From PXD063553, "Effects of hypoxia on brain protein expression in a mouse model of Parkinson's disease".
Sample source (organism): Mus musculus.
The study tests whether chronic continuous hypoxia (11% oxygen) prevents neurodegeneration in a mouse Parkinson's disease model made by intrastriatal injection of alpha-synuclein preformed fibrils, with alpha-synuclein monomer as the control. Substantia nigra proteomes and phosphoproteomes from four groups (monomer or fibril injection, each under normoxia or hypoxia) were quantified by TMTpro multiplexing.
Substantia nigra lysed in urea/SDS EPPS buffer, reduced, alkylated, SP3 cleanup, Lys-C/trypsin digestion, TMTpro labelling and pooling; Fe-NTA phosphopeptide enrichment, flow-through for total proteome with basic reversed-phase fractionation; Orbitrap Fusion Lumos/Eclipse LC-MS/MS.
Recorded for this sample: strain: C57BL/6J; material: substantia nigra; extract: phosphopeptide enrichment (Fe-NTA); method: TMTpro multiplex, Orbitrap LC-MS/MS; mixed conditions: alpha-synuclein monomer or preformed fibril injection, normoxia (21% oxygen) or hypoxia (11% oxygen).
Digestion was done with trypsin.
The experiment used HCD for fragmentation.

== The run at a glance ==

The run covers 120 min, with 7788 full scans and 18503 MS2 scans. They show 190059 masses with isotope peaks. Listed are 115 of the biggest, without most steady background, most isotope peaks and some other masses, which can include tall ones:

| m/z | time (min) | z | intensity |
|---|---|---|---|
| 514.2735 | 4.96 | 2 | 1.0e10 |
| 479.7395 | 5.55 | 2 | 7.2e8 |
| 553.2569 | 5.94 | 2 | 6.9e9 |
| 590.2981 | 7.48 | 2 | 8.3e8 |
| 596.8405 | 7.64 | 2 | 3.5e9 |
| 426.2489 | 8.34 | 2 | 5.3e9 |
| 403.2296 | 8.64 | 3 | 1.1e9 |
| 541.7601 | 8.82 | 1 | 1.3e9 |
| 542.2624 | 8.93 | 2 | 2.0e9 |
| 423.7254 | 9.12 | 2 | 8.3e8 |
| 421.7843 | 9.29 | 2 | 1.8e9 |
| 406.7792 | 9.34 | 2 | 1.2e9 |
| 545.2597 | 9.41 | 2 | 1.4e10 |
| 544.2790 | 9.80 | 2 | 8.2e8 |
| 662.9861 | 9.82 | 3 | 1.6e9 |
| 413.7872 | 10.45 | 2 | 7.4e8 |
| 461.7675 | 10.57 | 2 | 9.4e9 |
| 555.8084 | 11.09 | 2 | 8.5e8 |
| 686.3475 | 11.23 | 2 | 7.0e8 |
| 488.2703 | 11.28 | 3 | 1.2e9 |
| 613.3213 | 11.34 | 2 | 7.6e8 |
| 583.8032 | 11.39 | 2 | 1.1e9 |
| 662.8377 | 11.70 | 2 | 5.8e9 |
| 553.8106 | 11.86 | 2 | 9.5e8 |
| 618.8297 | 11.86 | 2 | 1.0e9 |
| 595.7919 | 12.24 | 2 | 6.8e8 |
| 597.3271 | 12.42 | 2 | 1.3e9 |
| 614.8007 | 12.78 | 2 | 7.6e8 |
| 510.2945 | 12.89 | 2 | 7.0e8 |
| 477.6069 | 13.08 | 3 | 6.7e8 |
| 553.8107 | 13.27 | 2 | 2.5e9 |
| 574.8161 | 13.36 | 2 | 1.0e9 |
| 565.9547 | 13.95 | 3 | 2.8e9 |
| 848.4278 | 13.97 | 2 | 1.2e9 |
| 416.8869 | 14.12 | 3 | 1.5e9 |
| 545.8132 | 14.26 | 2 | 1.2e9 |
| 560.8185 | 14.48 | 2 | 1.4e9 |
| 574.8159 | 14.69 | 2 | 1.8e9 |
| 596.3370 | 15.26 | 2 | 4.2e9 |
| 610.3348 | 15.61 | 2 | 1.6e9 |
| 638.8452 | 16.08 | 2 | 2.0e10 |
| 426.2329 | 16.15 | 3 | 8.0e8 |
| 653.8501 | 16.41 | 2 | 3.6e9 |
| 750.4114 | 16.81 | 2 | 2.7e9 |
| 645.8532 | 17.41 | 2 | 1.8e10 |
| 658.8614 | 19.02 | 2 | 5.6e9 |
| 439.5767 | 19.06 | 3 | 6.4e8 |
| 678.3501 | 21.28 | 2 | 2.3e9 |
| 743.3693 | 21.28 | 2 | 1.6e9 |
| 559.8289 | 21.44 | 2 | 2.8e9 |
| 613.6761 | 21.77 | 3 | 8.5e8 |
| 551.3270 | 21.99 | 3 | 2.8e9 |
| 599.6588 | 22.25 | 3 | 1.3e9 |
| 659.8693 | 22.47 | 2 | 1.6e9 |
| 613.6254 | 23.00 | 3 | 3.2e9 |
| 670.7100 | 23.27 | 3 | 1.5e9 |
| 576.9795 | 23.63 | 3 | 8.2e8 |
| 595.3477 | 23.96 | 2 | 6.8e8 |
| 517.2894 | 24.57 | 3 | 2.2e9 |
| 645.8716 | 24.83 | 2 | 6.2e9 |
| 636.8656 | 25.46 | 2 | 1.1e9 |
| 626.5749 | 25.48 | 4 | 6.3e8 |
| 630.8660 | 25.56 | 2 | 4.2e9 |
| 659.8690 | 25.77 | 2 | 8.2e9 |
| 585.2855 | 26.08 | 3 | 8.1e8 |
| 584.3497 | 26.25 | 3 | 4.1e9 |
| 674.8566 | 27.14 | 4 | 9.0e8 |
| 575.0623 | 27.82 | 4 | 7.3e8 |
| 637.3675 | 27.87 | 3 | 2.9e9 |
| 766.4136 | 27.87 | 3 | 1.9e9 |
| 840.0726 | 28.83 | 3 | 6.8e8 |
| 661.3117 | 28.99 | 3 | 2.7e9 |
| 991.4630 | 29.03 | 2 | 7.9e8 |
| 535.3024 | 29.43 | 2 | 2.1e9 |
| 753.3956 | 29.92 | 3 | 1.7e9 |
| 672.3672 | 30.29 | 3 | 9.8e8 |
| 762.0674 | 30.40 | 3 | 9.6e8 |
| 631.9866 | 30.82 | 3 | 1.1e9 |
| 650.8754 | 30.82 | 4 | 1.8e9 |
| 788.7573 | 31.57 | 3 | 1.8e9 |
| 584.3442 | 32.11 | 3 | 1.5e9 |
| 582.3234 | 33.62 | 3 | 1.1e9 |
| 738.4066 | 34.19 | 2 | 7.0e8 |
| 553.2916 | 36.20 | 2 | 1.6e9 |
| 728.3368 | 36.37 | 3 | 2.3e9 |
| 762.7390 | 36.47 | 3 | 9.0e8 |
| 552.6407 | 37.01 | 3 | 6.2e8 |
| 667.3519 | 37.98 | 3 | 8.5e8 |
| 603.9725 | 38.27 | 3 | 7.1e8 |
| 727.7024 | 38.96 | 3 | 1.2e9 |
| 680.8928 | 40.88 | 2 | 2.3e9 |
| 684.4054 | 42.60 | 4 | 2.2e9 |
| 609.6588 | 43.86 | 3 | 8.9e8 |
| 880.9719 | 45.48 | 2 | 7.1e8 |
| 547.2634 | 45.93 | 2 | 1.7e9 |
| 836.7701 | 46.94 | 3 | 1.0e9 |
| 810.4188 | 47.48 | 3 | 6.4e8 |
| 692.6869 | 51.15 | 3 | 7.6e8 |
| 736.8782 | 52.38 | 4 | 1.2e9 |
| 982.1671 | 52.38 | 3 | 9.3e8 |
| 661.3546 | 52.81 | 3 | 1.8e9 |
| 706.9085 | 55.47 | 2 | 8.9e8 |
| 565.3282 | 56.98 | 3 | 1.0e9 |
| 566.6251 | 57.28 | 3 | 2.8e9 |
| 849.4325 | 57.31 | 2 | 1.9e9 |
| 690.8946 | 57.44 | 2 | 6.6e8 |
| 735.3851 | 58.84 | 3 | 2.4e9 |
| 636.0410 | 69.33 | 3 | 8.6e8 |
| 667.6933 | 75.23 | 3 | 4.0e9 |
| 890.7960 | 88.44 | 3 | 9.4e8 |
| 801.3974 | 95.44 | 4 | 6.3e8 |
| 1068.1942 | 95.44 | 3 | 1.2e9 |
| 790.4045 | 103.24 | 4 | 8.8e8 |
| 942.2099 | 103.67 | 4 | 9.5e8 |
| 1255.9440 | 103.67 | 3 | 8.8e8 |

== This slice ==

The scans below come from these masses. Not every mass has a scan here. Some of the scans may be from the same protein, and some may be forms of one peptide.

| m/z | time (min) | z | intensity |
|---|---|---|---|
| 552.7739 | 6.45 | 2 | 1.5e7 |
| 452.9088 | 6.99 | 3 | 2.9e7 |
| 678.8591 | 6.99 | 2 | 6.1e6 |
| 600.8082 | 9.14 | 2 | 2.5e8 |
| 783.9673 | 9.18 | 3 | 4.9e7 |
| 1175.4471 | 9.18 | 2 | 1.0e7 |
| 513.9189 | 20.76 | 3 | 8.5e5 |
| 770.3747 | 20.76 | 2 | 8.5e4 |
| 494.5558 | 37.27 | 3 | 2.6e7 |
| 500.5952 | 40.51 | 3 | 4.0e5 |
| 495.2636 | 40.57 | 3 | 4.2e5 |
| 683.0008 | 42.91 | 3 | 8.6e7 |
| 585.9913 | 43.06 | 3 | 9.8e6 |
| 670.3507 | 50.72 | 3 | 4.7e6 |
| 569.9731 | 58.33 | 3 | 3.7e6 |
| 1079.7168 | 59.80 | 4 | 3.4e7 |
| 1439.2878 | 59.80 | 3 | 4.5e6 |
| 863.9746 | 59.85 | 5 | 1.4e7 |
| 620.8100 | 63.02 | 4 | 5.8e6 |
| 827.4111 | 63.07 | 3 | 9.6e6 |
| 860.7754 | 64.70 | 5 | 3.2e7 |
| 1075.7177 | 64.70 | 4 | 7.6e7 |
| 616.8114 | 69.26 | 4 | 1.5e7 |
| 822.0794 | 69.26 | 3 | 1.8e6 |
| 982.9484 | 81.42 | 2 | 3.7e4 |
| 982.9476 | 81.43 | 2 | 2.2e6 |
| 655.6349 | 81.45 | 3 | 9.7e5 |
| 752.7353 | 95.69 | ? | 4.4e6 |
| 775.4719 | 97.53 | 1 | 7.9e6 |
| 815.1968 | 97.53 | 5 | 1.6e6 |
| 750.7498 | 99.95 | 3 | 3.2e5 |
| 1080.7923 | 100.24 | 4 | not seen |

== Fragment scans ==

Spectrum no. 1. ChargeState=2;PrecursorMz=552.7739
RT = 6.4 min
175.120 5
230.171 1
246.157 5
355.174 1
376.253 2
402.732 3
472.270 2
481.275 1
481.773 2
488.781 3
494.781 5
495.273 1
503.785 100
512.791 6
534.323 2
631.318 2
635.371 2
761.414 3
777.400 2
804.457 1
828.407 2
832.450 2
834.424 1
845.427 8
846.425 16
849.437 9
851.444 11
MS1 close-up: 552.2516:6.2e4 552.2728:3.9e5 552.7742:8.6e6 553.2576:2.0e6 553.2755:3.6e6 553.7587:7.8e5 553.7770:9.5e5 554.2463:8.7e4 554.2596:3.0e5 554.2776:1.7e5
Possible identities:
- [TMTpro]-AGTTGS[Phospho]AR (prob. 98%)
Protein: Rabphilin-3A (Rph3a, P47708)
Annotation:
175.120 → y1
246.157 → y2
376.253 → b1
534.323 → b3
635.371 → b4
631.318 → y7-H3PO4
761.414 → b6-H3PO4
832.450 → b7-H3PO4
503.785 → prec-H3PO4^2+

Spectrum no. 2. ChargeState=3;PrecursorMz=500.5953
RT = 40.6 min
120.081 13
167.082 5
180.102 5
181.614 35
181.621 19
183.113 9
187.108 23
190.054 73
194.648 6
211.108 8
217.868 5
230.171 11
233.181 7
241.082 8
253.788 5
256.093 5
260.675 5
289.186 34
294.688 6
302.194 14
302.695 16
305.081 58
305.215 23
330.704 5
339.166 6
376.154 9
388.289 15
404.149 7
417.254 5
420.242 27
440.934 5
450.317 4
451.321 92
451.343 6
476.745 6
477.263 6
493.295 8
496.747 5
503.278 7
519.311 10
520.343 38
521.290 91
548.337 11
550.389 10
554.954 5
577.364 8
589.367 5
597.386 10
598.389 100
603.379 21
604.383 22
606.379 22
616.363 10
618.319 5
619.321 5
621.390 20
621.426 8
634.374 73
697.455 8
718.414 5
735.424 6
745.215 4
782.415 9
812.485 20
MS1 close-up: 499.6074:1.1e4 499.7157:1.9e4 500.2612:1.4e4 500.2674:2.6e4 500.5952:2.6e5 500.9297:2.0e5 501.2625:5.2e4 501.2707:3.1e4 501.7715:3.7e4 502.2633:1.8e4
Possible identities:
- [TMTpro]-DTLM[Oxidation]TS[Phospho]K[TMTpro] (prob. 99%)
Protein: Cadherin-12 (Cdh12, Q5RJH3)
Annotation:
451.321 → y1
618.319 → y2
420.242 → b1
521.290 → b2
634.374 → b3
520.343 → y2-H3PO4
260.675 → y2-H3PO4^2+
621.390 → y3-H3PO4
503.278 → b2-H2O
616.363 → b3-H2O
493.295 → a2
606.379 → a3
305.215 → whole tag

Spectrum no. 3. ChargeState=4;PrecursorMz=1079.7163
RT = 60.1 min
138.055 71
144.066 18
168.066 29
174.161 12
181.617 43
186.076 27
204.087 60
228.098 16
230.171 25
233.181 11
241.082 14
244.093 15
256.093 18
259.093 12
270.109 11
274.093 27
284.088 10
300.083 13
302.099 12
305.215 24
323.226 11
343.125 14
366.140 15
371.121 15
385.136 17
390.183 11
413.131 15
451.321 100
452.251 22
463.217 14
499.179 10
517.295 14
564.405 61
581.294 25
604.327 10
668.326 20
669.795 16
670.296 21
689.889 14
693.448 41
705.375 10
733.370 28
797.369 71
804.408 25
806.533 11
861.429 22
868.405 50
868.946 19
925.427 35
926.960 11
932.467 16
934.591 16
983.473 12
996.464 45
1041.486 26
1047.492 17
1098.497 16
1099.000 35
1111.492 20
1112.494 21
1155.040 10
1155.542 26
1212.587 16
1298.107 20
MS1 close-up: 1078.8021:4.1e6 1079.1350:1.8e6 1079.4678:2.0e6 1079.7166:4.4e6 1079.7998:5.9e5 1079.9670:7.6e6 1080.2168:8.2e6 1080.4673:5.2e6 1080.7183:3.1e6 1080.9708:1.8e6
Possible identities:
- [TMTpro]-M[Oxidation]ESEAGADDS[Phospho]AEEGDLLDDDDNEDRGDDQLELK[TMTpro] (prob. 99%)
Protein: Heterogeneous nuclear ribonucleoproteins C1/C2 (Hnrnpc, Q9Z204)
Annotation:
451.321 → y1
564.405 → y2
693.448 → y3
806.533 → y4
934.591 → y5
983.473 → y14^2+
1098.497 → y16^2+
1155.040 → y17^2+
452.251 → b1
581.294 → b2
668.326 → b3
797.369 → b4
868.405 → b5
925.427 → b6
996.464 → b7
1111.492 → b8
517.295 → b2-CH4SO
604.327 → b3-CH4SO
733.370 → b4-CH4SO
804.408 → b5-CH4SO
861.429 → b6-CH4SO
932.467 → b7-CH4SO
1047.492 → b8-CH4SO
244.093 → GAD internal
302.099 → ADD internal
305.215 → whole tag
1099.000 → y16^2+ iso1
1112.494 → b8 iso1
1155.542 → y17^2+ iso1

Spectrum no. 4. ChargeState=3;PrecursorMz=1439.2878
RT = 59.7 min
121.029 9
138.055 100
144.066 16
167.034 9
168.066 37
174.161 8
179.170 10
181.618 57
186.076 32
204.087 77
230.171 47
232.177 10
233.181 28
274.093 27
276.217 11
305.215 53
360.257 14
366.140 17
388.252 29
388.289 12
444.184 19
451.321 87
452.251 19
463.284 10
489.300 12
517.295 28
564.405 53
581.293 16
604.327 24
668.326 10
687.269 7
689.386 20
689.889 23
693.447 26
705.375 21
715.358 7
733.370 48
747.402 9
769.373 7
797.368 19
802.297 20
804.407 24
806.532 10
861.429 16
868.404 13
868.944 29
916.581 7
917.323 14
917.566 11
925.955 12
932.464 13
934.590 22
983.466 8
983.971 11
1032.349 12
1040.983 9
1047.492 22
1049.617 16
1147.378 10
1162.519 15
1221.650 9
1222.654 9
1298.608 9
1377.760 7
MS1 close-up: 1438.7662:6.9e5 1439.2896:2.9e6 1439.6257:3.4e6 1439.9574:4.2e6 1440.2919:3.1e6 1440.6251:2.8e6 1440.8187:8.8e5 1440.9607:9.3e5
Same neutral mass as scan 3, in a different charge state and at about the same time. Recurring here: scan 3's b4, b5, y1, y2, y3, y4, y5 and y14^2+.
Possible identities:
- [TMTpro]-M[Oxidation]ESEAGADDS[Phospho]AEEGDLLDDDDNEDRGDDQLELK[TMTpro] (prob. 99%)
Protein: Heterogeneous nuclear ribonucleoproteins C1/C2 (Hnrnpc, Q9Z204)
Annotation:
451.321 → y1
564.405 → y2
693.447 → y3
806.532 → y4
934.590 → y5
1049.617 → y6
1377.760 → y9
689.386 → y9^2+
925.955 → y13^2+
983.466 → y14^2+
1040.983 → y15^2+
452.251 → b1
581.293 → b2
668.326 → b3
797.368 → b4
868.404 → b5
916.581 → y5-H2O
917.566 → y5-NH3
517.295 → b2-CH4SO
604.327 → b3-CH4SO
733.370 → b4-CH4SO
804.407 → b5-CH4SO
861.429 → b6-CH4SO
932.464 → b7-CH4SO
1047.492 → b8-CH4SO
1162.519 → b9-CH4SO
769.373 → a4
444.184 → DRGD internal
305.215 → whole tag
689.889 → y9^2+ iso1
983.971 → y14^2+ iso1

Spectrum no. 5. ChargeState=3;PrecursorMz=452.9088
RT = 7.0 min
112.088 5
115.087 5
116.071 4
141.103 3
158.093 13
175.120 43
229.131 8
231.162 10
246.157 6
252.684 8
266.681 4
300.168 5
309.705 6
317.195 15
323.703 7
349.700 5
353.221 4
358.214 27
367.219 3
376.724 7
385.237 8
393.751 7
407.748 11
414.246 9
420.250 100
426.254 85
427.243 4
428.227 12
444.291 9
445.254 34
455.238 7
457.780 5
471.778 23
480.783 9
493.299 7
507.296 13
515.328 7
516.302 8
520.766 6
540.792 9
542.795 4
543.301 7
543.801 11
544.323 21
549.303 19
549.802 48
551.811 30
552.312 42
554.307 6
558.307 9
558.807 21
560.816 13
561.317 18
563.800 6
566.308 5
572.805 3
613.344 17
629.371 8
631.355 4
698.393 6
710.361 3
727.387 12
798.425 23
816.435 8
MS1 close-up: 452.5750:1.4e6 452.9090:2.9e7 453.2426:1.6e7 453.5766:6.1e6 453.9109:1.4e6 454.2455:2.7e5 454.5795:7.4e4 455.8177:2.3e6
Possible identities:
- [TMTpro]-RANS[Phospho]VQAAR (prob. 99%)
Protein: Rabphilin-3A (Rph3a, P47708)
Annotation:
175.120 → y1
246.157 → y2
317.195 → y3
445.254 → y4
544.323 → y5
231.162 → b1^2+
266.681 → b2^2+
323.703 → b3^2+
520.766 → b6^2+
158.093 → y1-NH3
229.131 → y2-NH3
300.168 → y3-NH3
427.243 → y4-H2O
428.227 → y4-NH3
613.344 → y6-H3PO4
727.387 → y7-H3PO4
798.425 → y8-H3PO4
515.328 → b2-NH3
629.371 → b3-NH3
358.214 → b4-H3PO4^2+
407.748 → b5-H3PO4^2+
471.778 → b6-H3PO4^2+
507.296 → b7-H3PO4^2+
420.250 → prec-H3PO4^3+
112.088 → Imm-R-NH3

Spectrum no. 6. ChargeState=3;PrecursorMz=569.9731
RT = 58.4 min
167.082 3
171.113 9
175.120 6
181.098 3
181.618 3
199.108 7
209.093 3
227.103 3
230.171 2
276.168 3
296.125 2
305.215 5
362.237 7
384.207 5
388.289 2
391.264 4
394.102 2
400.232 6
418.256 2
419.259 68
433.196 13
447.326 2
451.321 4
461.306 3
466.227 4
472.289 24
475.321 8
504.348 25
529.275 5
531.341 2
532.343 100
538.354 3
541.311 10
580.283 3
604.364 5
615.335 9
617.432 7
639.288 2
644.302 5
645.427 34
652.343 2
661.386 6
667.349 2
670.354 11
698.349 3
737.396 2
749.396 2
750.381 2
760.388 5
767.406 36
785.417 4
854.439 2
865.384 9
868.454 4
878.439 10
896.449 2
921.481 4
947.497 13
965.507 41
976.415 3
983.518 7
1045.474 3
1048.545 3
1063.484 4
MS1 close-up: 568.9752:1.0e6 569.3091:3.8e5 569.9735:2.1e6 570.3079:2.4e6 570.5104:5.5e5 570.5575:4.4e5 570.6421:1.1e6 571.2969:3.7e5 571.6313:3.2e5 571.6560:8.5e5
Possible identities:
- [TMTpro]-NLLPTPES[Phospho]PVTR (prob. 99%)
Protein: 26S proteasome regulatory subunit 6A (Psmc3, O88685)
Annotation:
175.120 → y1
276.168 → y2
472.289 → y4
639.288 → y5
865.384 → y7
433.196 → y7^2+
1063.484 → y9
419.259 → b1
532.343 → b2
645.427 → b3
541.311 → y5-H3PO4
670.354 → y6-H3PO4
767.406 → y7-H3PO4
384.207 → y7-H3PO4^2+
868.454 → y8-H3PO4
965.507 → y9-H3PO4
1045.474 → y9-H2O
391.264 → a1
504.348 → a2
617.432 → a3
171.113 → PT-CO internal
181.098 → PT-H2O internal
199.108 → PT internal
209.093 → PE-H2O internal
227.103 → PE internal
394.102 → PES[Phospho] internal
305.215 → whole tag

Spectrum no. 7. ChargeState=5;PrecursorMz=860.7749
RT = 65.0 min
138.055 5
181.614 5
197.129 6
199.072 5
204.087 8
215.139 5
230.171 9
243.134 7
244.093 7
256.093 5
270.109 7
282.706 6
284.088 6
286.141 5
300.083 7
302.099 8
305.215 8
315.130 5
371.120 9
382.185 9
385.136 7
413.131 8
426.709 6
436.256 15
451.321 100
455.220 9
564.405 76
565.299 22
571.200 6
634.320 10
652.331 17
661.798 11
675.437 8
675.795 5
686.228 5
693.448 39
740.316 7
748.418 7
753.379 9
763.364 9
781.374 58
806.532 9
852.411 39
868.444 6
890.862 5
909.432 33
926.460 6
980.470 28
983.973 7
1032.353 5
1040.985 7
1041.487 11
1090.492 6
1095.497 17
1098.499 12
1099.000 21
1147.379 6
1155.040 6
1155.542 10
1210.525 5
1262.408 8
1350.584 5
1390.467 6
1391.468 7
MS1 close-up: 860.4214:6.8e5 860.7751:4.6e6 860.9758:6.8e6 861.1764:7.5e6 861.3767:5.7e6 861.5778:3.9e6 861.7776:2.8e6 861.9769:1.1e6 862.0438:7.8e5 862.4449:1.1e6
Against scan 3, the neutral mass is about 16.00 Da lighter. Recurring here: scan 3's y1, y2, y3, y4, y16^2+ and y17^2+. Moved by the same mass: that scan's b1 to 436.256, b2 to 565.299, b3 to 652.331, b4 to 781.374, b5 to 852.411.
Possible identities:
- [TMTpro]-MESEAGADDS[Phospho]AEEGDLLDDDDNEDRGDDQLELK[TMTpro] (prob. 99%)
Protein: Heterogeneous nuclear ribonucleoproteins C1/C2 (Hnrnpc, Q9Z204)
Annotation:
451.321 → y1
564.405 → y2
282.706 → y2^2+
693.448 → y3
806.532 → y4
868.444 → y12^2+
1040.985 → y15^2+
1098.499 → y16^2+
1155.040 → y17^2+
436.256 → b1
565.299 → b2
652.331 → b3
781.374 → b4
852.411 → b5
909.432 → b6
980.470 → b7
1095.497 → b8
1210.525 → b9
675.437 → y3-H2O
634.320 → b3-H2O
763.364 → b4-H2O
1350.584 → b11-H3PO4
753.379 → a4
215.139 → LE-CO internal
243.134 → LE internal
244.093 → NE internal
286.141 → GDL internal
302.099 → ADD internal
315.130 → AGAD internal
305.215 → whole tag
1041.487 → y15^2+ iso1
1099.000 → y16^2+ iso1
1155.542 → y17^2+ iso1

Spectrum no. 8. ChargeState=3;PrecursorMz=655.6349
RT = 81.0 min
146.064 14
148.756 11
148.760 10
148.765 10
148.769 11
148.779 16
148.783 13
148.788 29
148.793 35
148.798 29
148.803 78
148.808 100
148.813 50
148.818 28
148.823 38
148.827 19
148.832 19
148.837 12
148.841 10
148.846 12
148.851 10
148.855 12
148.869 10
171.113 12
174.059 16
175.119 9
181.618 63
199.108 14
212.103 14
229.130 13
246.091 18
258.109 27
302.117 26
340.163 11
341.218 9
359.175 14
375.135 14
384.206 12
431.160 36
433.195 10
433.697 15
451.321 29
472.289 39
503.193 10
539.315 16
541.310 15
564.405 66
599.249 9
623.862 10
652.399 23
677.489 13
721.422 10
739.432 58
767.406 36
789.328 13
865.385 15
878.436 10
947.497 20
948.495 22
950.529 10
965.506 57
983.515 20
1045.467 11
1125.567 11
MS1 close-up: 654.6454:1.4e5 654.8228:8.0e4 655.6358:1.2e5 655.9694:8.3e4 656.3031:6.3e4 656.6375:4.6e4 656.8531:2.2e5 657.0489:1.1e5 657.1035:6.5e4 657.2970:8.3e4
Against scan 6, this peptide measures about 256.99 Da heavier. Recurring here: scan 6's y1, y4, y7 and y7^2+. Shifted by that mass: scan 6's b2 to 789.328 (b6 here).
Possible identities:
- [Acetyl]-MQEMNLLPTPES[Phospho]PVTR (prob. 99%)
Protein: 26S proteasome regulatory subunit 6A (Psmc3, O88685)
Annotation:
175.119 → y1
472.289 → y4
865.385 → y7
433.195 → y7^2+
174.059 → b1
302.117 → b2
431.160 → b3
789.328 → b6
541.310 → y5-H3PO4
767.406 → y7-H3PO4
384.206 → y7-H3PO4^2+
965.506 → y9-H3PO4
1045.467 → y9-H2O
146.064 → a1
341.218 → NLL internal
359.175 → MNL internal
375.135 → EMN internal
503.193 → QEMN internal

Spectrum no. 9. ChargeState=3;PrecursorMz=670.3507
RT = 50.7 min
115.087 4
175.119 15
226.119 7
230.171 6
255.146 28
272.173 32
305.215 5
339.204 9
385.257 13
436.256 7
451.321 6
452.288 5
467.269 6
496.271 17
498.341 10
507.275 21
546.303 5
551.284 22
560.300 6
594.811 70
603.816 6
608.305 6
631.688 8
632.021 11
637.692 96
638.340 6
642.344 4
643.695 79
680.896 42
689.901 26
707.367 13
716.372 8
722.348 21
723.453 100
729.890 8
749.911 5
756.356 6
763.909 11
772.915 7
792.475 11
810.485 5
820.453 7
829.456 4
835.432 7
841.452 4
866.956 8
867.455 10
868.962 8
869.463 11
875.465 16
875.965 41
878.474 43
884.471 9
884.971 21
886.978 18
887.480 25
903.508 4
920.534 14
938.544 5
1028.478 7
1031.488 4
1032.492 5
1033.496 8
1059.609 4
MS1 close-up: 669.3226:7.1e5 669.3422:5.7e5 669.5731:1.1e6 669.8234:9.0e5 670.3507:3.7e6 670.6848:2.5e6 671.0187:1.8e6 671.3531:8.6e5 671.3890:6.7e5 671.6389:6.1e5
Possible identities:
- [TMTpro]-MDGNLRQS[Phospho]PQLLPR (prob. 99%)
Protein: Metaxin (Mtx3, D3YTP3)
Annotation:
175.119 → y1
272.173 → y2
385.257 → y3
498.341 → y4
723.453 → y6
729.890 → y12^2+
436.256 → b1
551.284 → b2
608.305 → b3
722.348 → b4
835.432 → b5
496.271 → b6^2+
560.300 → b7^2+
756.356 → b10^2+
255.146 → y2-NH3
792.475 → y7-H3PO4
920.534 → y8-H3PO4
680.896 → y12-H3PO4^2+
594.811 → b8-H3PO4^2+
707.367 → b10-H3PO4^2+
763.909 → b11-H3PO4^2+
820.453 → b12-H3PO4^2+
637.692 → prec-H3PO4^3+
226.119 → PQ internal
339.204 → PQL internal
452.288 → PQLL internal
305.215 → whole tag

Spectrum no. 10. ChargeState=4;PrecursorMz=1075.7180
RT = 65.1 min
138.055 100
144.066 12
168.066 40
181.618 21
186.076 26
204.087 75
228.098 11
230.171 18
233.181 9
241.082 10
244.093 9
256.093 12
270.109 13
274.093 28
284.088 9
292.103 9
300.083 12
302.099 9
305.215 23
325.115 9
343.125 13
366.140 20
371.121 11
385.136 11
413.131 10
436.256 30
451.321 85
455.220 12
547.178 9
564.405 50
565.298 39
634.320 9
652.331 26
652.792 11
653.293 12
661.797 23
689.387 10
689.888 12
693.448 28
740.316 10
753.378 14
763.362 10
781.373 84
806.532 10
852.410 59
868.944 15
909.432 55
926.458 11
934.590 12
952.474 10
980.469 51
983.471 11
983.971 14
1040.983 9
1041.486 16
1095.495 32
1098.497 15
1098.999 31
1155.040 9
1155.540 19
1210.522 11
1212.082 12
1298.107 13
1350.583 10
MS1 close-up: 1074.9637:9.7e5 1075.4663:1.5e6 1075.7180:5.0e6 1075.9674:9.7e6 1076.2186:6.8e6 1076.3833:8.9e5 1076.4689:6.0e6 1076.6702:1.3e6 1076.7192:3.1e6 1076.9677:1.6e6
The same neutral mass as scan 7, in a different charge state and at about the same time. The peaks in common include scan 7's b9, y1, y2, y3, y4, y15^2+, y16^2+ and y17^2+.
Possible identities:
- [TMTpro]-MESEAGADDS[Phospho]AEEGDLLDDDDNEDRGDDQLELK[TMTpro] (prob. 99%)
Protein: Heterogeneous nuclear ribonucleoproteins C1/C2 (Hnrnpc, Q9Z204)
Annotation:
451.321 → y1
564.405 → y2
693.448 → y3
806.532 → y4
934.590 → y5
689.387 → y9^2+
983.471 → y14^2+
1040.983 → y15^2+
1098.497 → y16^2+
1155.040 → y17^2+
436.256 → b1
565.298 → b2
652.331 → b3
781.373 → b4
852.410 → b5
909.432 → b6
980.469 → b7
1095.495 → b8
1210.522 → b9
634.320 → b3-H2O
763.362 → b4-H2O
1350.583 → b11-H3PO4
753.378 → a4
952.474 → a7
244.093 → NE internal
302.099 → ADD internal
305.215 → whole tag
689.888 → y9^2+ iso1
983.971 → y14^2+ iso1
1041.486 → y15^2+ iso1
1098.999 → y16^2+ iso1
1155.540 → y17^2+ iso1

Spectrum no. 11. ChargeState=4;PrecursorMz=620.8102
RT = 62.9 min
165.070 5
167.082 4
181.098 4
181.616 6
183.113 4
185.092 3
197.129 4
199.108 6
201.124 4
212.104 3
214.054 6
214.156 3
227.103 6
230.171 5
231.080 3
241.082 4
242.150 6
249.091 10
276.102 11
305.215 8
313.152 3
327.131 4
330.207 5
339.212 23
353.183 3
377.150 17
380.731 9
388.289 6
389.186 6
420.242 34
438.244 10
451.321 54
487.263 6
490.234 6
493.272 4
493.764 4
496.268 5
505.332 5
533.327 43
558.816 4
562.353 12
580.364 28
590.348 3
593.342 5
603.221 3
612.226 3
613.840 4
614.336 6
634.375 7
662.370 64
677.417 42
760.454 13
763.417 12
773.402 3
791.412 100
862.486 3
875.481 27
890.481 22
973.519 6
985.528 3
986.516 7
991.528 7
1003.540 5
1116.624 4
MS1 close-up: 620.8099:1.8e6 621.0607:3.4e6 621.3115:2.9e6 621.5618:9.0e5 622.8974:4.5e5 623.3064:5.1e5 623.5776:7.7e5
Possible identities:
- [TMTpro]-DLEEVTM[Oxidation]QLQDT[Phospho]PEK[TMTpro] (prob. 99%)
Protein: Gamma-aminobutyric acid type B receptor subunit 2 (Gabbr2, Q80T41)
Annotation:
451.321 → y1
580.364 → y2
677.417 → y3
339.212 → y3^2+
420.242 → b1
533.327 → b2
662.370 → b3
791.412 → b4
890.481 → b5
991.528 → b6
562.353 → y2-H2O
330.207 → y3-H2O^2+
760.454 → y4-H3PO4
380.731 → y4-H3PO4^2+
875.481 → y5-H3PO4
438.244 → y5-H3PO4^2+
1003.540 → y6-H3PO4
1116.624 → y7-H3PO4
558.816 → y7-H3PO4^2+
773.402 → b4-H2O
973.519 → b6-H2O
505.332 → a2
634.375 → a3
763.417 → a4
862.486 → a5
183.113 → VT-H2O internal
199.108 → PE-CO internal
201.124 → VT internal
214.156 → QL-CO internal
227.103 → PE internal
231.080 → TM[Oxidation]-H2O internal
242.150 → QL internal
249.091 → TM[Oxidation] internal
276.102 → M[Oxidation]Q internal
377.150 → TM[Oxidation]Q internal
389.186 → M[Oxidation]QL internal
490.234 → TM[Oxidation]QL internal
305.215 → whole tag

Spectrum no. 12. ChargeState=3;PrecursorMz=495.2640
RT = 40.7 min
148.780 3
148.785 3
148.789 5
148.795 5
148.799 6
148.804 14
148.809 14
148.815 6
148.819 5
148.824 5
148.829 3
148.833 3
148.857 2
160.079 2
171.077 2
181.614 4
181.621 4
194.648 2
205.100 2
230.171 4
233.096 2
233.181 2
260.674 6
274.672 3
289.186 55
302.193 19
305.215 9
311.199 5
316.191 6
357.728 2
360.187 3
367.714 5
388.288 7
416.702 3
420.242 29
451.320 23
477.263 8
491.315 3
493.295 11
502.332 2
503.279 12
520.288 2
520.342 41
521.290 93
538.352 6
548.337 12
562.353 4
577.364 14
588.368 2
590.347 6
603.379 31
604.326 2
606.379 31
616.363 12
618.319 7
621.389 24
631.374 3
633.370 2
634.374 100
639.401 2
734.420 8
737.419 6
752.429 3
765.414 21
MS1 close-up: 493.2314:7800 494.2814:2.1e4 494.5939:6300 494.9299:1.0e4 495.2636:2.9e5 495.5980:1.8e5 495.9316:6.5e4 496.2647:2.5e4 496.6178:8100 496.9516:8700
Against scan 2, this peptide measures about 15.99 Da lighter. The peaks in common include that scan's b1, b2, b3, y1 and y2.
Possible identities:
- [TMTpro]-DTLMTS[Phospho]K[TMTpro] (prob. 99%)
Protein: Cadherin-12 (Cdh12, Q5RJH3)
Annotation:
451.320 → y1
618.319 → y2
360.187 → y3^2+
420.242 → b1
521.290 → b2
634.374 → b3
765.414 → b4
520.342 → y2-H3PO4
260.674 → y2-H3PO4^2+
621.389 → y3-H3PO4
311.199 → y3-H3PO4^2+
752.429 → y4-H3PO4
416.702 → y4-H2O^2+
503.279 → b2-H2O
616.363 → b3-H2O
493.295 → a2
606.379 → a3
737.419 → a4
205.100 → MT-CO internal
233.096 → MT internal
305.215 → whole tag

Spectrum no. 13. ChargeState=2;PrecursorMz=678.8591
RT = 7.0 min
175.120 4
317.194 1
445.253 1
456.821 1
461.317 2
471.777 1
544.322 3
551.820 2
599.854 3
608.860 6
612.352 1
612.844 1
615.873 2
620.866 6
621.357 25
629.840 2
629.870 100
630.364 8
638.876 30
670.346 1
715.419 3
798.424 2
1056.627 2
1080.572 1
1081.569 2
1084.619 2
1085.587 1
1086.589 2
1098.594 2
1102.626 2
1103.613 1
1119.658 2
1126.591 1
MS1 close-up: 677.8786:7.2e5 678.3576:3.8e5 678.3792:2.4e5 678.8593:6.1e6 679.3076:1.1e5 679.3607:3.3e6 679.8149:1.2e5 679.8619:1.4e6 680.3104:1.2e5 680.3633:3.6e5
The same neutral mass as scan 5, at another charge and at about the same time. Recurring here: scan 5's y1, y3, y4 and y5.
Possible identities:
- [TMTpro]-RANS[Phospho]VQAAR (prob. 90%)
Protein: Rabphilin-3A (Rph3a, P47708)
Annotation:
175.120 → y1
317.194 → y3
445.253 → y4
544.322 → y5
461.317 → b1
798.424 → y8-H3PO4
715.419 → b4-H3PO4
471.777 → b6-H3PO4^2+
1084.619 → b8-H3PO4
629.870 → prec-H3PO4^2+
670.346 → prec-NH3^2+

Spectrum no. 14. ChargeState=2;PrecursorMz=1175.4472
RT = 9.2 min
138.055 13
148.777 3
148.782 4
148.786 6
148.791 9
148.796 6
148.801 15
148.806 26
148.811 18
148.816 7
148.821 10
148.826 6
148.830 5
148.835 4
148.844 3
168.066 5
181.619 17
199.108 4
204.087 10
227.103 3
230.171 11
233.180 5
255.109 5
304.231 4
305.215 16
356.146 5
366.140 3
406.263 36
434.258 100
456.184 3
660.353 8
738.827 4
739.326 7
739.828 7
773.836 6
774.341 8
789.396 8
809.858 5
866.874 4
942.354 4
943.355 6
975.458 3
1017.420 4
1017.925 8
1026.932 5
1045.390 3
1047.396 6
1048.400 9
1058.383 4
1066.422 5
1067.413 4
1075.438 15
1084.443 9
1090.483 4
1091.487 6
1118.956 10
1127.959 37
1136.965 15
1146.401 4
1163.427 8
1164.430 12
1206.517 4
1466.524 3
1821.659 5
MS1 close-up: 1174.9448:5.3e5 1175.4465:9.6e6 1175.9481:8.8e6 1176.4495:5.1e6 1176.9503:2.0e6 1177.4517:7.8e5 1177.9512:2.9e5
Possible identities:
- [TMTpro]-EPEEGEDDRDS[Phospho]ANGEDDS (prob. 90%)
Protein: Heterogeneous nuclear ribonucleoproteins C1/C2 (Hnrnpc, Q9Z204)
Annotation:
434.258 → b1
660.353 → b3
789.396 → b4
975.458 → b6
1090.483 → b7
738.827 → b10^2+
1047.396 → y10-H3PO4
406.263 → a1
356.146 → PEE internal
305.215 → whole tag
739.326 → b10^2+ iso1
739.828 → b10^2+ iso2

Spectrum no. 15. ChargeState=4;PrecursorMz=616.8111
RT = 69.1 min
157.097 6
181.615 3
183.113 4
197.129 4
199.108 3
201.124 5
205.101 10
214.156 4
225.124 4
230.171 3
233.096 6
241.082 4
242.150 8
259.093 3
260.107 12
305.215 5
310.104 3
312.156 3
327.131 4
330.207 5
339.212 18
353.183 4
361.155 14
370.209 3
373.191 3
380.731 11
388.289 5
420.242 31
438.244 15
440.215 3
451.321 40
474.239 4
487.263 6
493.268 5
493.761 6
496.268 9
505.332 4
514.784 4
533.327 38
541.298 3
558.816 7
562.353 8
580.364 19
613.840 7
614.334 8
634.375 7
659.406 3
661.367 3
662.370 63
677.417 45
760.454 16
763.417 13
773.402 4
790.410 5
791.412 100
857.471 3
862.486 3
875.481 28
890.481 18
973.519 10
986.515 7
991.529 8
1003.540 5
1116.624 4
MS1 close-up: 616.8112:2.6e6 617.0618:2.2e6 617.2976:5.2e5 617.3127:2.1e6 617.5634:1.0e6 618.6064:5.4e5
Against scan 11, the neutral mass is about 16.00 Da lighter. Shared peaks include scan 11's b3, b4, b5, b6, y1, y2, y3 and y3^2+.
Possible identities:
- [TMTpro]-DLEEVTMQLQDT[Phospho]PEK[TMTpro] (prob. 99%)
Protein: Gamma-aminobutyric acid type B receptor subunit 2 (Gabbr2, Q80T41)
Annotation:
451.321 → y1
580.364 → y2
677.417 → y3
339.212 → y3^2+
420.242 → b1
533.327 → b2
662.370 → b3
791.412 → b4
890.481 → b5
991.529 → b6
562.353 → y2-H2O
659.406 → y3-H2O
330.207 → y3-H2O^2+
760.454 → y4-H3PO4
380.731 → y4-H3PO4^2+
875.481 → y5-H3PO4
438.244 → y5-H3PO4^2+
1003.540 → y6-H3PO4
1116.624 → y7-H3PO4
558.816 → y7-H3PO4^2+
773.402 → b4-H2O
973.519 → b6-H2O
505.332 → a2
634.375 → a3
763.417 → a4
862.486 → a5
183.113 → VT-H2O internal
201.124 → VT internal
205.101 → TM-CO internal
214.156 → QL-CO internal
233.096 → TM internal
241.082 → EE-H2O internal
242.150 → QL internal
259.093 → EE internal
260.107 → MQ internal
361.155 → TMQ internal
370.209 → QLQ internal
373.191 → MQL internal
474.239 → TMQL internal
305.215 → whole tag

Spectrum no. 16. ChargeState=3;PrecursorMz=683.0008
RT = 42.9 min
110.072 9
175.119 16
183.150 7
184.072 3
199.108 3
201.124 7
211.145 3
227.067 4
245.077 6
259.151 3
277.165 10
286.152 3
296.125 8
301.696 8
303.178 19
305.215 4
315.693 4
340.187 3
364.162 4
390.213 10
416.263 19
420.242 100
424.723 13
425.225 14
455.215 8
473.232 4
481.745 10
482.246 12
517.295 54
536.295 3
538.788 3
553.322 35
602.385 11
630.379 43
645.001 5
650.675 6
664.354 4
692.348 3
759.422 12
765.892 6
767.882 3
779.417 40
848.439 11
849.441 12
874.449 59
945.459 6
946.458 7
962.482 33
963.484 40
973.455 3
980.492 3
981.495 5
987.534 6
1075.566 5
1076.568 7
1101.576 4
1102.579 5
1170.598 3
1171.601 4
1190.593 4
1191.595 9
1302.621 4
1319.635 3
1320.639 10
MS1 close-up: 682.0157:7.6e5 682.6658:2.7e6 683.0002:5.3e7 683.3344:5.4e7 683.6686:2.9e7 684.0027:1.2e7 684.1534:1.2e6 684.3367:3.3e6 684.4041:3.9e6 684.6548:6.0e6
Possible identities:
- [TMTpro]-DPIEDINS[Phospho]PEHIQR (prob. 99%)
Protein: Gamma-aminobutyric acid type B receptor subunit 2 (Gabbr2, Q80T41)
Annotation:
175.119 → y1
303.178 → y2
416.263 → y3
553.322 → y4
277.165 → y4^2+
779.417 → y6
390.213 → y6^2+
420.242 → b1
517.295 → b2
630.379 → b3
759.422 → b4
874.449 → b5
987.534 → b6
1101.576 → b7
286.152 → y2-NH3
536.295 → y4-NH3
664.354 → y5-H2O
848.439 → y7-H3PO4
424.723 → y7-H3PO4^2+
962.482 → y8-H3PO4
481.745 → y8-H3PO4^2+
1075.566 → y9-H3PO4
1190.593 → y10-H3PO4
1319.635 → y11-H3PO4
1170.598 → b8-H3PO4
602.385 → a3
183.150 → PI-CO internal
211.145 → PI internal
227.067 → ED-H2O internal
245.077 → ED internal
340.187 → PIE internal
364.162 → PEH internal
455.215 → PIED internal
110.072 → Imm-H
305.215 → whole tag
425.225 → y7-H3PO4^2+ iso1
482.246 → y8-H3PO4^2+ iso1
849.441 → y7-H3PO4 iso1
963.484 → y8-H3PO4 iso1
1102.579 → b7 iso1
1171.601 → b8-H3PO4 iso1

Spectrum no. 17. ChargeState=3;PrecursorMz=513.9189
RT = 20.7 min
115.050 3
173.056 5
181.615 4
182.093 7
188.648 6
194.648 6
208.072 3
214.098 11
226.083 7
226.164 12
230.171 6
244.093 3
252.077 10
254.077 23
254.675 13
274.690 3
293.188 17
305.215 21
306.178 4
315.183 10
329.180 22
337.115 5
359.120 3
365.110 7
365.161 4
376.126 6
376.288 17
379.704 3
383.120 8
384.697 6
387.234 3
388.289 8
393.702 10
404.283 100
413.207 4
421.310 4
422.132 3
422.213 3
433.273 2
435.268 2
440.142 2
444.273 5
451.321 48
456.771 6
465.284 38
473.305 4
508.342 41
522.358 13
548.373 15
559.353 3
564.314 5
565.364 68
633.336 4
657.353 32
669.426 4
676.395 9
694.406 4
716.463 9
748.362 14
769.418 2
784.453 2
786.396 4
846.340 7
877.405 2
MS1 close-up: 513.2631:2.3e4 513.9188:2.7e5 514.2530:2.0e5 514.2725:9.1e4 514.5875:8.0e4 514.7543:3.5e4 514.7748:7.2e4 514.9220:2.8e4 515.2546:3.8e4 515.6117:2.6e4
Possible identities:
- [TMTpro]-VC[Carbamidomethyl]S[Phospho]DEGGK[TMTpro] (prob. 99%)
Protein: VPS9 domain-containing protein 1 (Vps9d1, Q8C190)
Annotation:
451.321 → y1
226.164 → y1^2+
508.342 → y2
254.675 → y2^2+
565.364 → y3
694.406 → y4
404.283 → b1
564.314 → b2
846.340 → b4
676.395 → y4-H2O
633.336 → b3-H3PO4
748.362 → b4-H3PO4
877.405 → b5-H3PO4
376.288 → a1
115.050 → GG internal
226.083 → EGG-H2O internal
244.093 → EGG internal
359.120 → DEGG internal
305.215 → whole tag

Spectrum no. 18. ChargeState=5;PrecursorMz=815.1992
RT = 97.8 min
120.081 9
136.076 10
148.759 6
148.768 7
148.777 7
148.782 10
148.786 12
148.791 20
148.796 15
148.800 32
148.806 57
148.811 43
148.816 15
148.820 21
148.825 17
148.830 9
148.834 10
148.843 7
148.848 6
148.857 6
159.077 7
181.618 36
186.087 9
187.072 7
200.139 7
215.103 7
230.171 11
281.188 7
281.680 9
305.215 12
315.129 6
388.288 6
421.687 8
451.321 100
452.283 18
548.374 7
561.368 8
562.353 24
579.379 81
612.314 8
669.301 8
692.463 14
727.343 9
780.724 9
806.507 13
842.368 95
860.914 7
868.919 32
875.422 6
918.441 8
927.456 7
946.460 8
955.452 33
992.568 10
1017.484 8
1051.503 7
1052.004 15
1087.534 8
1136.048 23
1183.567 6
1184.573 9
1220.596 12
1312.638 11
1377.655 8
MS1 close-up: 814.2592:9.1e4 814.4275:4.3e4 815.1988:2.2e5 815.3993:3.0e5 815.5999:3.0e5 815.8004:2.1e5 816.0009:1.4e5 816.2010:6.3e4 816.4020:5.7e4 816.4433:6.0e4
Possible identities:
- [TMTpro]-FC[Carbamidomethyl]DDILDSYFRPGPGGVS[Phospho]PAGQEMVDANLQK[TMTpro] (prob. 90%)
Protein: Metaxin (Mtx3, D3YTP3)
Annotation:
451.321 → y1
579.379 → y2
692.463 → y3
806.507 → y4
992.568 → y6
452.283 → b1
612.314 → b2
727.343 → b3
842.368 → b4
955.452 → b5
1183.567 → b7
868.919 → b11^2+
1051.503 → b16^2+
561.368 → y2-H2O
562.353 → y2-NH3
281.680 → y2-NH3^2+
927.456 → a5
159.077 → DA-CO internal
186.087 → GQ internal
187.072 → DA internal
215.103 → VD internal
315.129 → GQE internal
120.081 → Imm-F
136.076 → Imm-Y
305.215 → whole tag
1052.004 → b16^2+ iso1
1184.573 → b7 iso1

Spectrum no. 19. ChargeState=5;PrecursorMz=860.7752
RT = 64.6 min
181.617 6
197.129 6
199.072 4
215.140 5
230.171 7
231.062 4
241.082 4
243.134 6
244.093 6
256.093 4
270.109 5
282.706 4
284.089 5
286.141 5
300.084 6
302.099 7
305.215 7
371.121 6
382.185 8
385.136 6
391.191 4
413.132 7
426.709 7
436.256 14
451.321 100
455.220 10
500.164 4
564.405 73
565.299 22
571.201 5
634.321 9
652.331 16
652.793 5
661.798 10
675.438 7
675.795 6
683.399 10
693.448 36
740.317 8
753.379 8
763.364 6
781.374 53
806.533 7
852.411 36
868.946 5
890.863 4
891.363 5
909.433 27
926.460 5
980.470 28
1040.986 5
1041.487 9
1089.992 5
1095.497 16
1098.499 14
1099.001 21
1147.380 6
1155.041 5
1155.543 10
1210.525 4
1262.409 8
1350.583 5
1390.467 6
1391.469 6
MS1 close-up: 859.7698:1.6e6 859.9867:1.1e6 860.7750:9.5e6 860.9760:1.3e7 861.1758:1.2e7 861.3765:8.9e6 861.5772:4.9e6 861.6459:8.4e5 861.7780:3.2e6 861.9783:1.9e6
The same precursor as scan 7 and at about the same time. The peaks in common include that scan's y1, y2, y2^2+, y3, y4, y15^2+, y16^2+ and y17^2+.
Possible identities:
- [TMTpro]-MESEAGADDS[Phospho]AEEGDLLDDDDNEDRGDDQLELK[TMTpro] (prob. 99%)
Protein: Heterogeneous nuclear ribonucleoproteins C1/C2 (Hnrnpc, Q9Z204)
Annotation:
451.321 → y1
564.405 → y2
282.706 → y2^2+
693.448 → y3
806.533 → y4
1040.986 → y15^2+
1098.499 → y16^2+
1155.041 → y17^2+
436.256 → b1
565.299 → b2
652.331 → b3
781.374 → b4
852.411 → b5
909.433 → b6
980.470 → b7
1095.497 → b8
1210.525 → b9
675.438 → y3-H2O
1089.992 → y16-NH3^2+
634.321 → b3-H2O
763.364 → b4-H2O
1350.583 → b11-H3PO4
753.379 → a4
215.140 → LE-CO internal
231.062 → DD internal
243.134 → LE internal
244.093 → NE internal
286.141 → GDL internal
302.099 → ADD internal
305.215 → whole tag
1041.487 → y15^2+ iso1
1099.001 → y16^2+ iso1
1155.543 → y17^2+ iso1

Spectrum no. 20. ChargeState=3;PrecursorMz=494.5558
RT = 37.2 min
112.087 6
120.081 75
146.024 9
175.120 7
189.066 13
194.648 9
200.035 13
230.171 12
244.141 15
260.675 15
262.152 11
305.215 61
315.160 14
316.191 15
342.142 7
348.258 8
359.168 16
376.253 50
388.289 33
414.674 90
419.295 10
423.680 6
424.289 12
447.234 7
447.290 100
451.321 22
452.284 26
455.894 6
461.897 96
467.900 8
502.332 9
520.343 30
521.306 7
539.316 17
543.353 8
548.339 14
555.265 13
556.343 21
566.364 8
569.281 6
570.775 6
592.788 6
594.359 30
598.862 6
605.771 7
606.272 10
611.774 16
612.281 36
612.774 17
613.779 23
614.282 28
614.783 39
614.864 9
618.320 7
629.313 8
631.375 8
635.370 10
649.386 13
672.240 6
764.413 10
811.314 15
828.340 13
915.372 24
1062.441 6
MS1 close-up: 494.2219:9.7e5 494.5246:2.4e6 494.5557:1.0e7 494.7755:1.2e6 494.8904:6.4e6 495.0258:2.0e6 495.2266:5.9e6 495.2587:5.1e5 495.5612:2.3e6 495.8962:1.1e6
Possible identities: no reliable match

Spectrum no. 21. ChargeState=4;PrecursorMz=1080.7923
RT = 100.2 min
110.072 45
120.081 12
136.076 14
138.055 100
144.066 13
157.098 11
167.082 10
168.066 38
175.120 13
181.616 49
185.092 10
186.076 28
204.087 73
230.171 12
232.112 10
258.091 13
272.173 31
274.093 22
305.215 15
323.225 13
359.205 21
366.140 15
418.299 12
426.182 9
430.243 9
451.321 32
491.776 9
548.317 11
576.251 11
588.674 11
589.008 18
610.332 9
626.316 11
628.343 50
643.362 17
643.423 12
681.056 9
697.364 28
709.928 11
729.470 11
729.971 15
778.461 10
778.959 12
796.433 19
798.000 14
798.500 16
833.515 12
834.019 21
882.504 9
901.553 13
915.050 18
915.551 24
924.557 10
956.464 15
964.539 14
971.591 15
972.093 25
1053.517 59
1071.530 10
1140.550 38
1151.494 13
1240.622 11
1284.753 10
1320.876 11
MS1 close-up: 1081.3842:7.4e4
Possible identities:
- [TMTpro]-RLS[Phospho]LQLPILHHAYLPSIGGVDASC[Carbamidomethyl]VSPC[Carbamidomethyl]VS[Phospho]PTASPR (prob. 98%)
Protein: Gamma-aminobutyric acid type B receptor subunit 2 (Gabbr2, Q80T41)
Annotation:
175.120 → y1
272.173 → y2
359.205 → y3
430.243 → y4
628.343 → y6
1151.494 → y10
576.251 → y10^2+
491.776 → b5^2+
548.317 → b6^2+
709.928 → b9^2+
778.461 → b10^2+
882.504 → b12^2+
588.674 → b12^3+
610.332 → y6-H2O
697.364 → y7-H3PO4
796.433 → y8-H3PO4
956.464 → y9-H3PO4
1053.517 → y10-H3PO4
1140.550 → y11-H3PO4
643.423 → b3-H3PO4
964.539 → b5-H2O
1320.876 → b9-H3PO4
729.470 → b10-H3PO4^2+
798.000 → b11-H3PO4^2+
833.515 → b12-H3PO4^2+
915.050 → b13-H3PO4^2+
971.591 → b14-H3PO4^2+
157.098 → GV internal
167.082 → PS-H2O internal
185.092 → PS internal
258.091 → PC[Carbamidomethyl] internal
110.072 → Imm-H
136.076 → Imm-Y
305.215 → whole tag
589.008 → b12^3+ iso1
729.971 → b10-H3PO4^2+ iso1
778.959 → b10^2+ iso1
798.500 → b11-H3PO4^2+ iso1
834.019 → b12-H3PO4^2+ iso1
915.551 → b13-H3PO4^2+ iso1
972.093 → b14-H3PO4^2+ iso1

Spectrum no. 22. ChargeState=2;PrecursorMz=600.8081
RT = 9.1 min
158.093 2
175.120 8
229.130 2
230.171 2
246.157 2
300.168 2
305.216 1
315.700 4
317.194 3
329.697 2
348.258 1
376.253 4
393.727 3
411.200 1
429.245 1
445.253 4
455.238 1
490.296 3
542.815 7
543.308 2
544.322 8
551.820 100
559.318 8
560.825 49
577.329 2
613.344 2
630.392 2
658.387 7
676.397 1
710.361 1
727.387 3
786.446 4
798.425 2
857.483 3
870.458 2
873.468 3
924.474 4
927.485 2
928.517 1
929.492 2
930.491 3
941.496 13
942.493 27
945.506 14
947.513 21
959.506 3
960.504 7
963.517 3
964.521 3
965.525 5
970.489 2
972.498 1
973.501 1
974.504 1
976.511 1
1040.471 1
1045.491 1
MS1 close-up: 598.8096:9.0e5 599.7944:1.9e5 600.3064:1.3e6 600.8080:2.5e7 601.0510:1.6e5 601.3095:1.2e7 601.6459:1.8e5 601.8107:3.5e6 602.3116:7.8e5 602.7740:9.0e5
Relative to scan 13, the neutral mass is about 156.10 Da lighter. The peaks in common include that scan's y1, y3, y4 and y5.
Possible identities:
- [TMTpro]-ANS[Phospho]VQAAR (prob. 99%)
Protein: Rabphilin-3A (Rph3a, P47708)
Annotation:
175.120 → y1
246.157 → y2
317.194 → y3
445.253 → y4
544.322 → y5
376.253 → b1
490.296 → b2
158.093 → y1-NH3
229.130 → y2-NH3
300.168 → y3-NH3
613.344 → y6-H3PO4
727.387 → y7-H3PO4
559.318 → b3-H3PO4
658.387 → b4-H3PO4
786.446 → b5-H3PO4
857.483 → b6-H3PO4
928.517 → b7-H3PO4
348.258 → a1
551.820 → prec-H3PO4^2+
305.216 → whole tag

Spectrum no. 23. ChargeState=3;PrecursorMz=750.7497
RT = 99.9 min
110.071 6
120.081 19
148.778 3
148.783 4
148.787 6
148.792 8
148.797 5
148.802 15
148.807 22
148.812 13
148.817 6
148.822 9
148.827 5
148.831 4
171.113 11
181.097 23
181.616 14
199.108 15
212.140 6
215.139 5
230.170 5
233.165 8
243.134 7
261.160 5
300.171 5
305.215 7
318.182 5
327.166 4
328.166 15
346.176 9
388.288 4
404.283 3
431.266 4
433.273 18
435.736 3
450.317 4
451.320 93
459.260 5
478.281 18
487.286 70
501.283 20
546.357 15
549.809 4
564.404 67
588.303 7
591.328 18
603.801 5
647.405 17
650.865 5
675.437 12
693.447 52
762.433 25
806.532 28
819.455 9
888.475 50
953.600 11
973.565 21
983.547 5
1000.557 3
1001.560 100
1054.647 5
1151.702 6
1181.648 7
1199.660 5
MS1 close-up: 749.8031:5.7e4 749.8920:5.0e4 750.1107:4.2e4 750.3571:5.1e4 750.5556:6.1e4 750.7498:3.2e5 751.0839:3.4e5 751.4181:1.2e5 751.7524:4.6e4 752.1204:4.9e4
Possible identities: none found

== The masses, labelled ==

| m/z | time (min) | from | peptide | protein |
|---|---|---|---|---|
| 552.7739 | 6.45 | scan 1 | [TMTpro]-AGTTGS[Phospho]AR | Rph3a |
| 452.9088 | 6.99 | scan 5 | [TMTpro]-RANS[Phospho]VQAAR | Rph3a |
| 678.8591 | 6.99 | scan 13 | [TMTpro]-RANS[Phospho]VQAAR | Rph3a |
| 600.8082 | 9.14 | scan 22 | [TMTpro]-ANS[Phospho]VQAAR | Rph3a |
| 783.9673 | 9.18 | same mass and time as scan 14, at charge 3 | [TMTpro]-EPEEGEDDRDS[Phospho]ANGEDDS | Hnrnpc |
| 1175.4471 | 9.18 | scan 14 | [TMTpro]-EPEEGEDDRDS[Phospho]ANGEDDS | Hnrnpc |
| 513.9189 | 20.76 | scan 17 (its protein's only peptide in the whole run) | [TMTpro]-VC[Carbamidomethyl]S[Phospho]DEGGK[TMTpro] | Vps9d1 (rests on one peptide) |
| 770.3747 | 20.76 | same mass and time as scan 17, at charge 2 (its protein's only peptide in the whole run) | [TMTpro]-VC[Carbamidomethyl]S[Phospho]DEGGK[TMTpro] | Vps9d1 (rests on one peptide) |
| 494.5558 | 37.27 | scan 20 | unlabelled | - |
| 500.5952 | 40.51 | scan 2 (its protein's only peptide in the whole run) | [TMTpro]-DTLM[Oxidation]TS[Phospho]K[TMTpro] | Cdh12 (rests on one peptide) |
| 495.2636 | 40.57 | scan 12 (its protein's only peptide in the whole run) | [TMTpro]-DTLMTS[Phospho]K[TMTpro] | Cdh12 (rests on one peptide) |
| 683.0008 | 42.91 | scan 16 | [TMTpro]-DPIEDINS[Phospho]PEHIQR | Gabbr2 |
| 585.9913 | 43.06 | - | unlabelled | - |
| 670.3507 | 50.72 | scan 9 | [TMTpro]-MDGNLRQS[Phospho]PQLLPR | Mtx3 |
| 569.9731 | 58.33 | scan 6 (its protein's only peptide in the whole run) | [TMTpro]-NLLPTPES[Phospho]PVTR | Psmc3 (rests on one peptide) |
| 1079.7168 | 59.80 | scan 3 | [TMTpro]-M[Oxidation]ESEAGADDS[Phospho]AEEGDLLDDDDNEDRGDDQLELK[TMTpro] | Hnrnpc |
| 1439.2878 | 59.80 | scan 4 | [TMTpro]-M[Oxidation]ESEAGADDS[Phospho]AEEGDLLDDDDNEDRGDDQLELK[TMTpro] | Hnrnpc |
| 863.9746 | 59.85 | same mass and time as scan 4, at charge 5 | [TMTpro]-M[Oxidation]ESEAGADDS[Phospho]AEEGDLLDDDDNEDRGDDQLELK[TMTpro] | Hnrnpc |
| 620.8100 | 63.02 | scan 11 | [TMTpro]-DLEEVTM[Oxidation]QLQDT[Phospho]PEK[TMTpro] | Gabbr2 |
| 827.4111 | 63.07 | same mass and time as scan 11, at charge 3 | [TMTpro]-DLEEVTM[Oxidation]QLQDT[Phospho]PEK[TMTpro] | Gabbr2 |
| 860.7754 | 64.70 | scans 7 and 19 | [TMTpro]-MESEAGADDS[Phospho]AEEGDLLDDDDNEDRGDDQLELK[TMTpro] | Hnrnpc |
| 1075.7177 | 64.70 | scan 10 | [TMTpro]-MESEAGADDS[Phospho]AEEGDLLDDDDNEDRGDDQLELK[TMTpro] | Hnrnpc |
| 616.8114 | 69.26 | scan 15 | [TMTpro]-DLEEVTMQLQDT[Phospho]PEK[TMTpro] | Gabbr2 |
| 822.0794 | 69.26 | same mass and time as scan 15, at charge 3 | [TMTpro]-DLEEVTMQLQDT[Phospho]PEK[TMTpro] | Gabbr2 |
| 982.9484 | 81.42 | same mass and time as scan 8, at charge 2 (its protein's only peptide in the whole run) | [Acetyl]-MQEMNLLPTPES[Phospho]PVTR | Psmc3 (rests on one peptide) |
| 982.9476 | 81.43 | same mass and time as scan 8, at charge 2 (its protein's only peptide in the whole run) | [Acetyl]-MQEMNLLPTPES[Phospho]PVTR | Psmc3 (rests on one peptide) |
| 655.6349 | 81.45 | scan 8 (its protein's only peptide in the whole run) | [Acetyl]-MQEMNLLPTPES[Phospho]PVTR | Psmc3 (rests on one peptide) |
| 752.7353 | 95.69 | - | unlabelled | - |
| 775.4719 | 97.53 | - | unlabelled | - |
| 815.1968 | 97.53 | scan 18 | [TMTpro]-FC[Carbamidomethyl]DDILDSYFRPGPGGVS[Phospho]PAGQEMVDANLQK[TMTpro] | Mtx3 |
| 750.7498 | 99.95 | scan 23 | unlabelled | - |
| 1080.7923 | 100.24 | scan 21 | [TMTpro]-RLS[Phospho]LQLPILHHAYLPSIGGVDASC[Carbamidomethyl]VSPC[Carbamidomethyl]VS[Phospho]PTASPR | Gabbr2 |

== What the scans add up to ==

- Scans 1, 5, 13 and 22: 3 peptides of Rabphilin-3A (Rph3a, P47708). These scans cover residues 268-276 and 512-519 of its 681 residues.
- Scans 3, 4, 7, 10, 14 and 19: 2 peptides of Heterogeneous nuclear ribonucleoproteins C1/C2 (Hnrnpc, Q9Z204). These scans cover residues 259-291 and 296-313 of its 313 residues.
- Scans 6 and 8: 2 peptides of 26S proteasome regulatory subunit 6A (Psmc3, O88685). These scans cover residues 1-16 of its 442 residues.
- Scans 9 and 18: 2 peptides of Metaxin (Mtx3, D3YTP3). These scans cover residues 232-262 and 277-290 of its 312 residues.
- Scans 11, 15, 16 and 21: 3 peptides of Gamma-aminobutyric acid type B receptor subunit 2 (Gabbr2, Q80T41). These scans cover residues 807-821 and 876-925 of its 940 residues.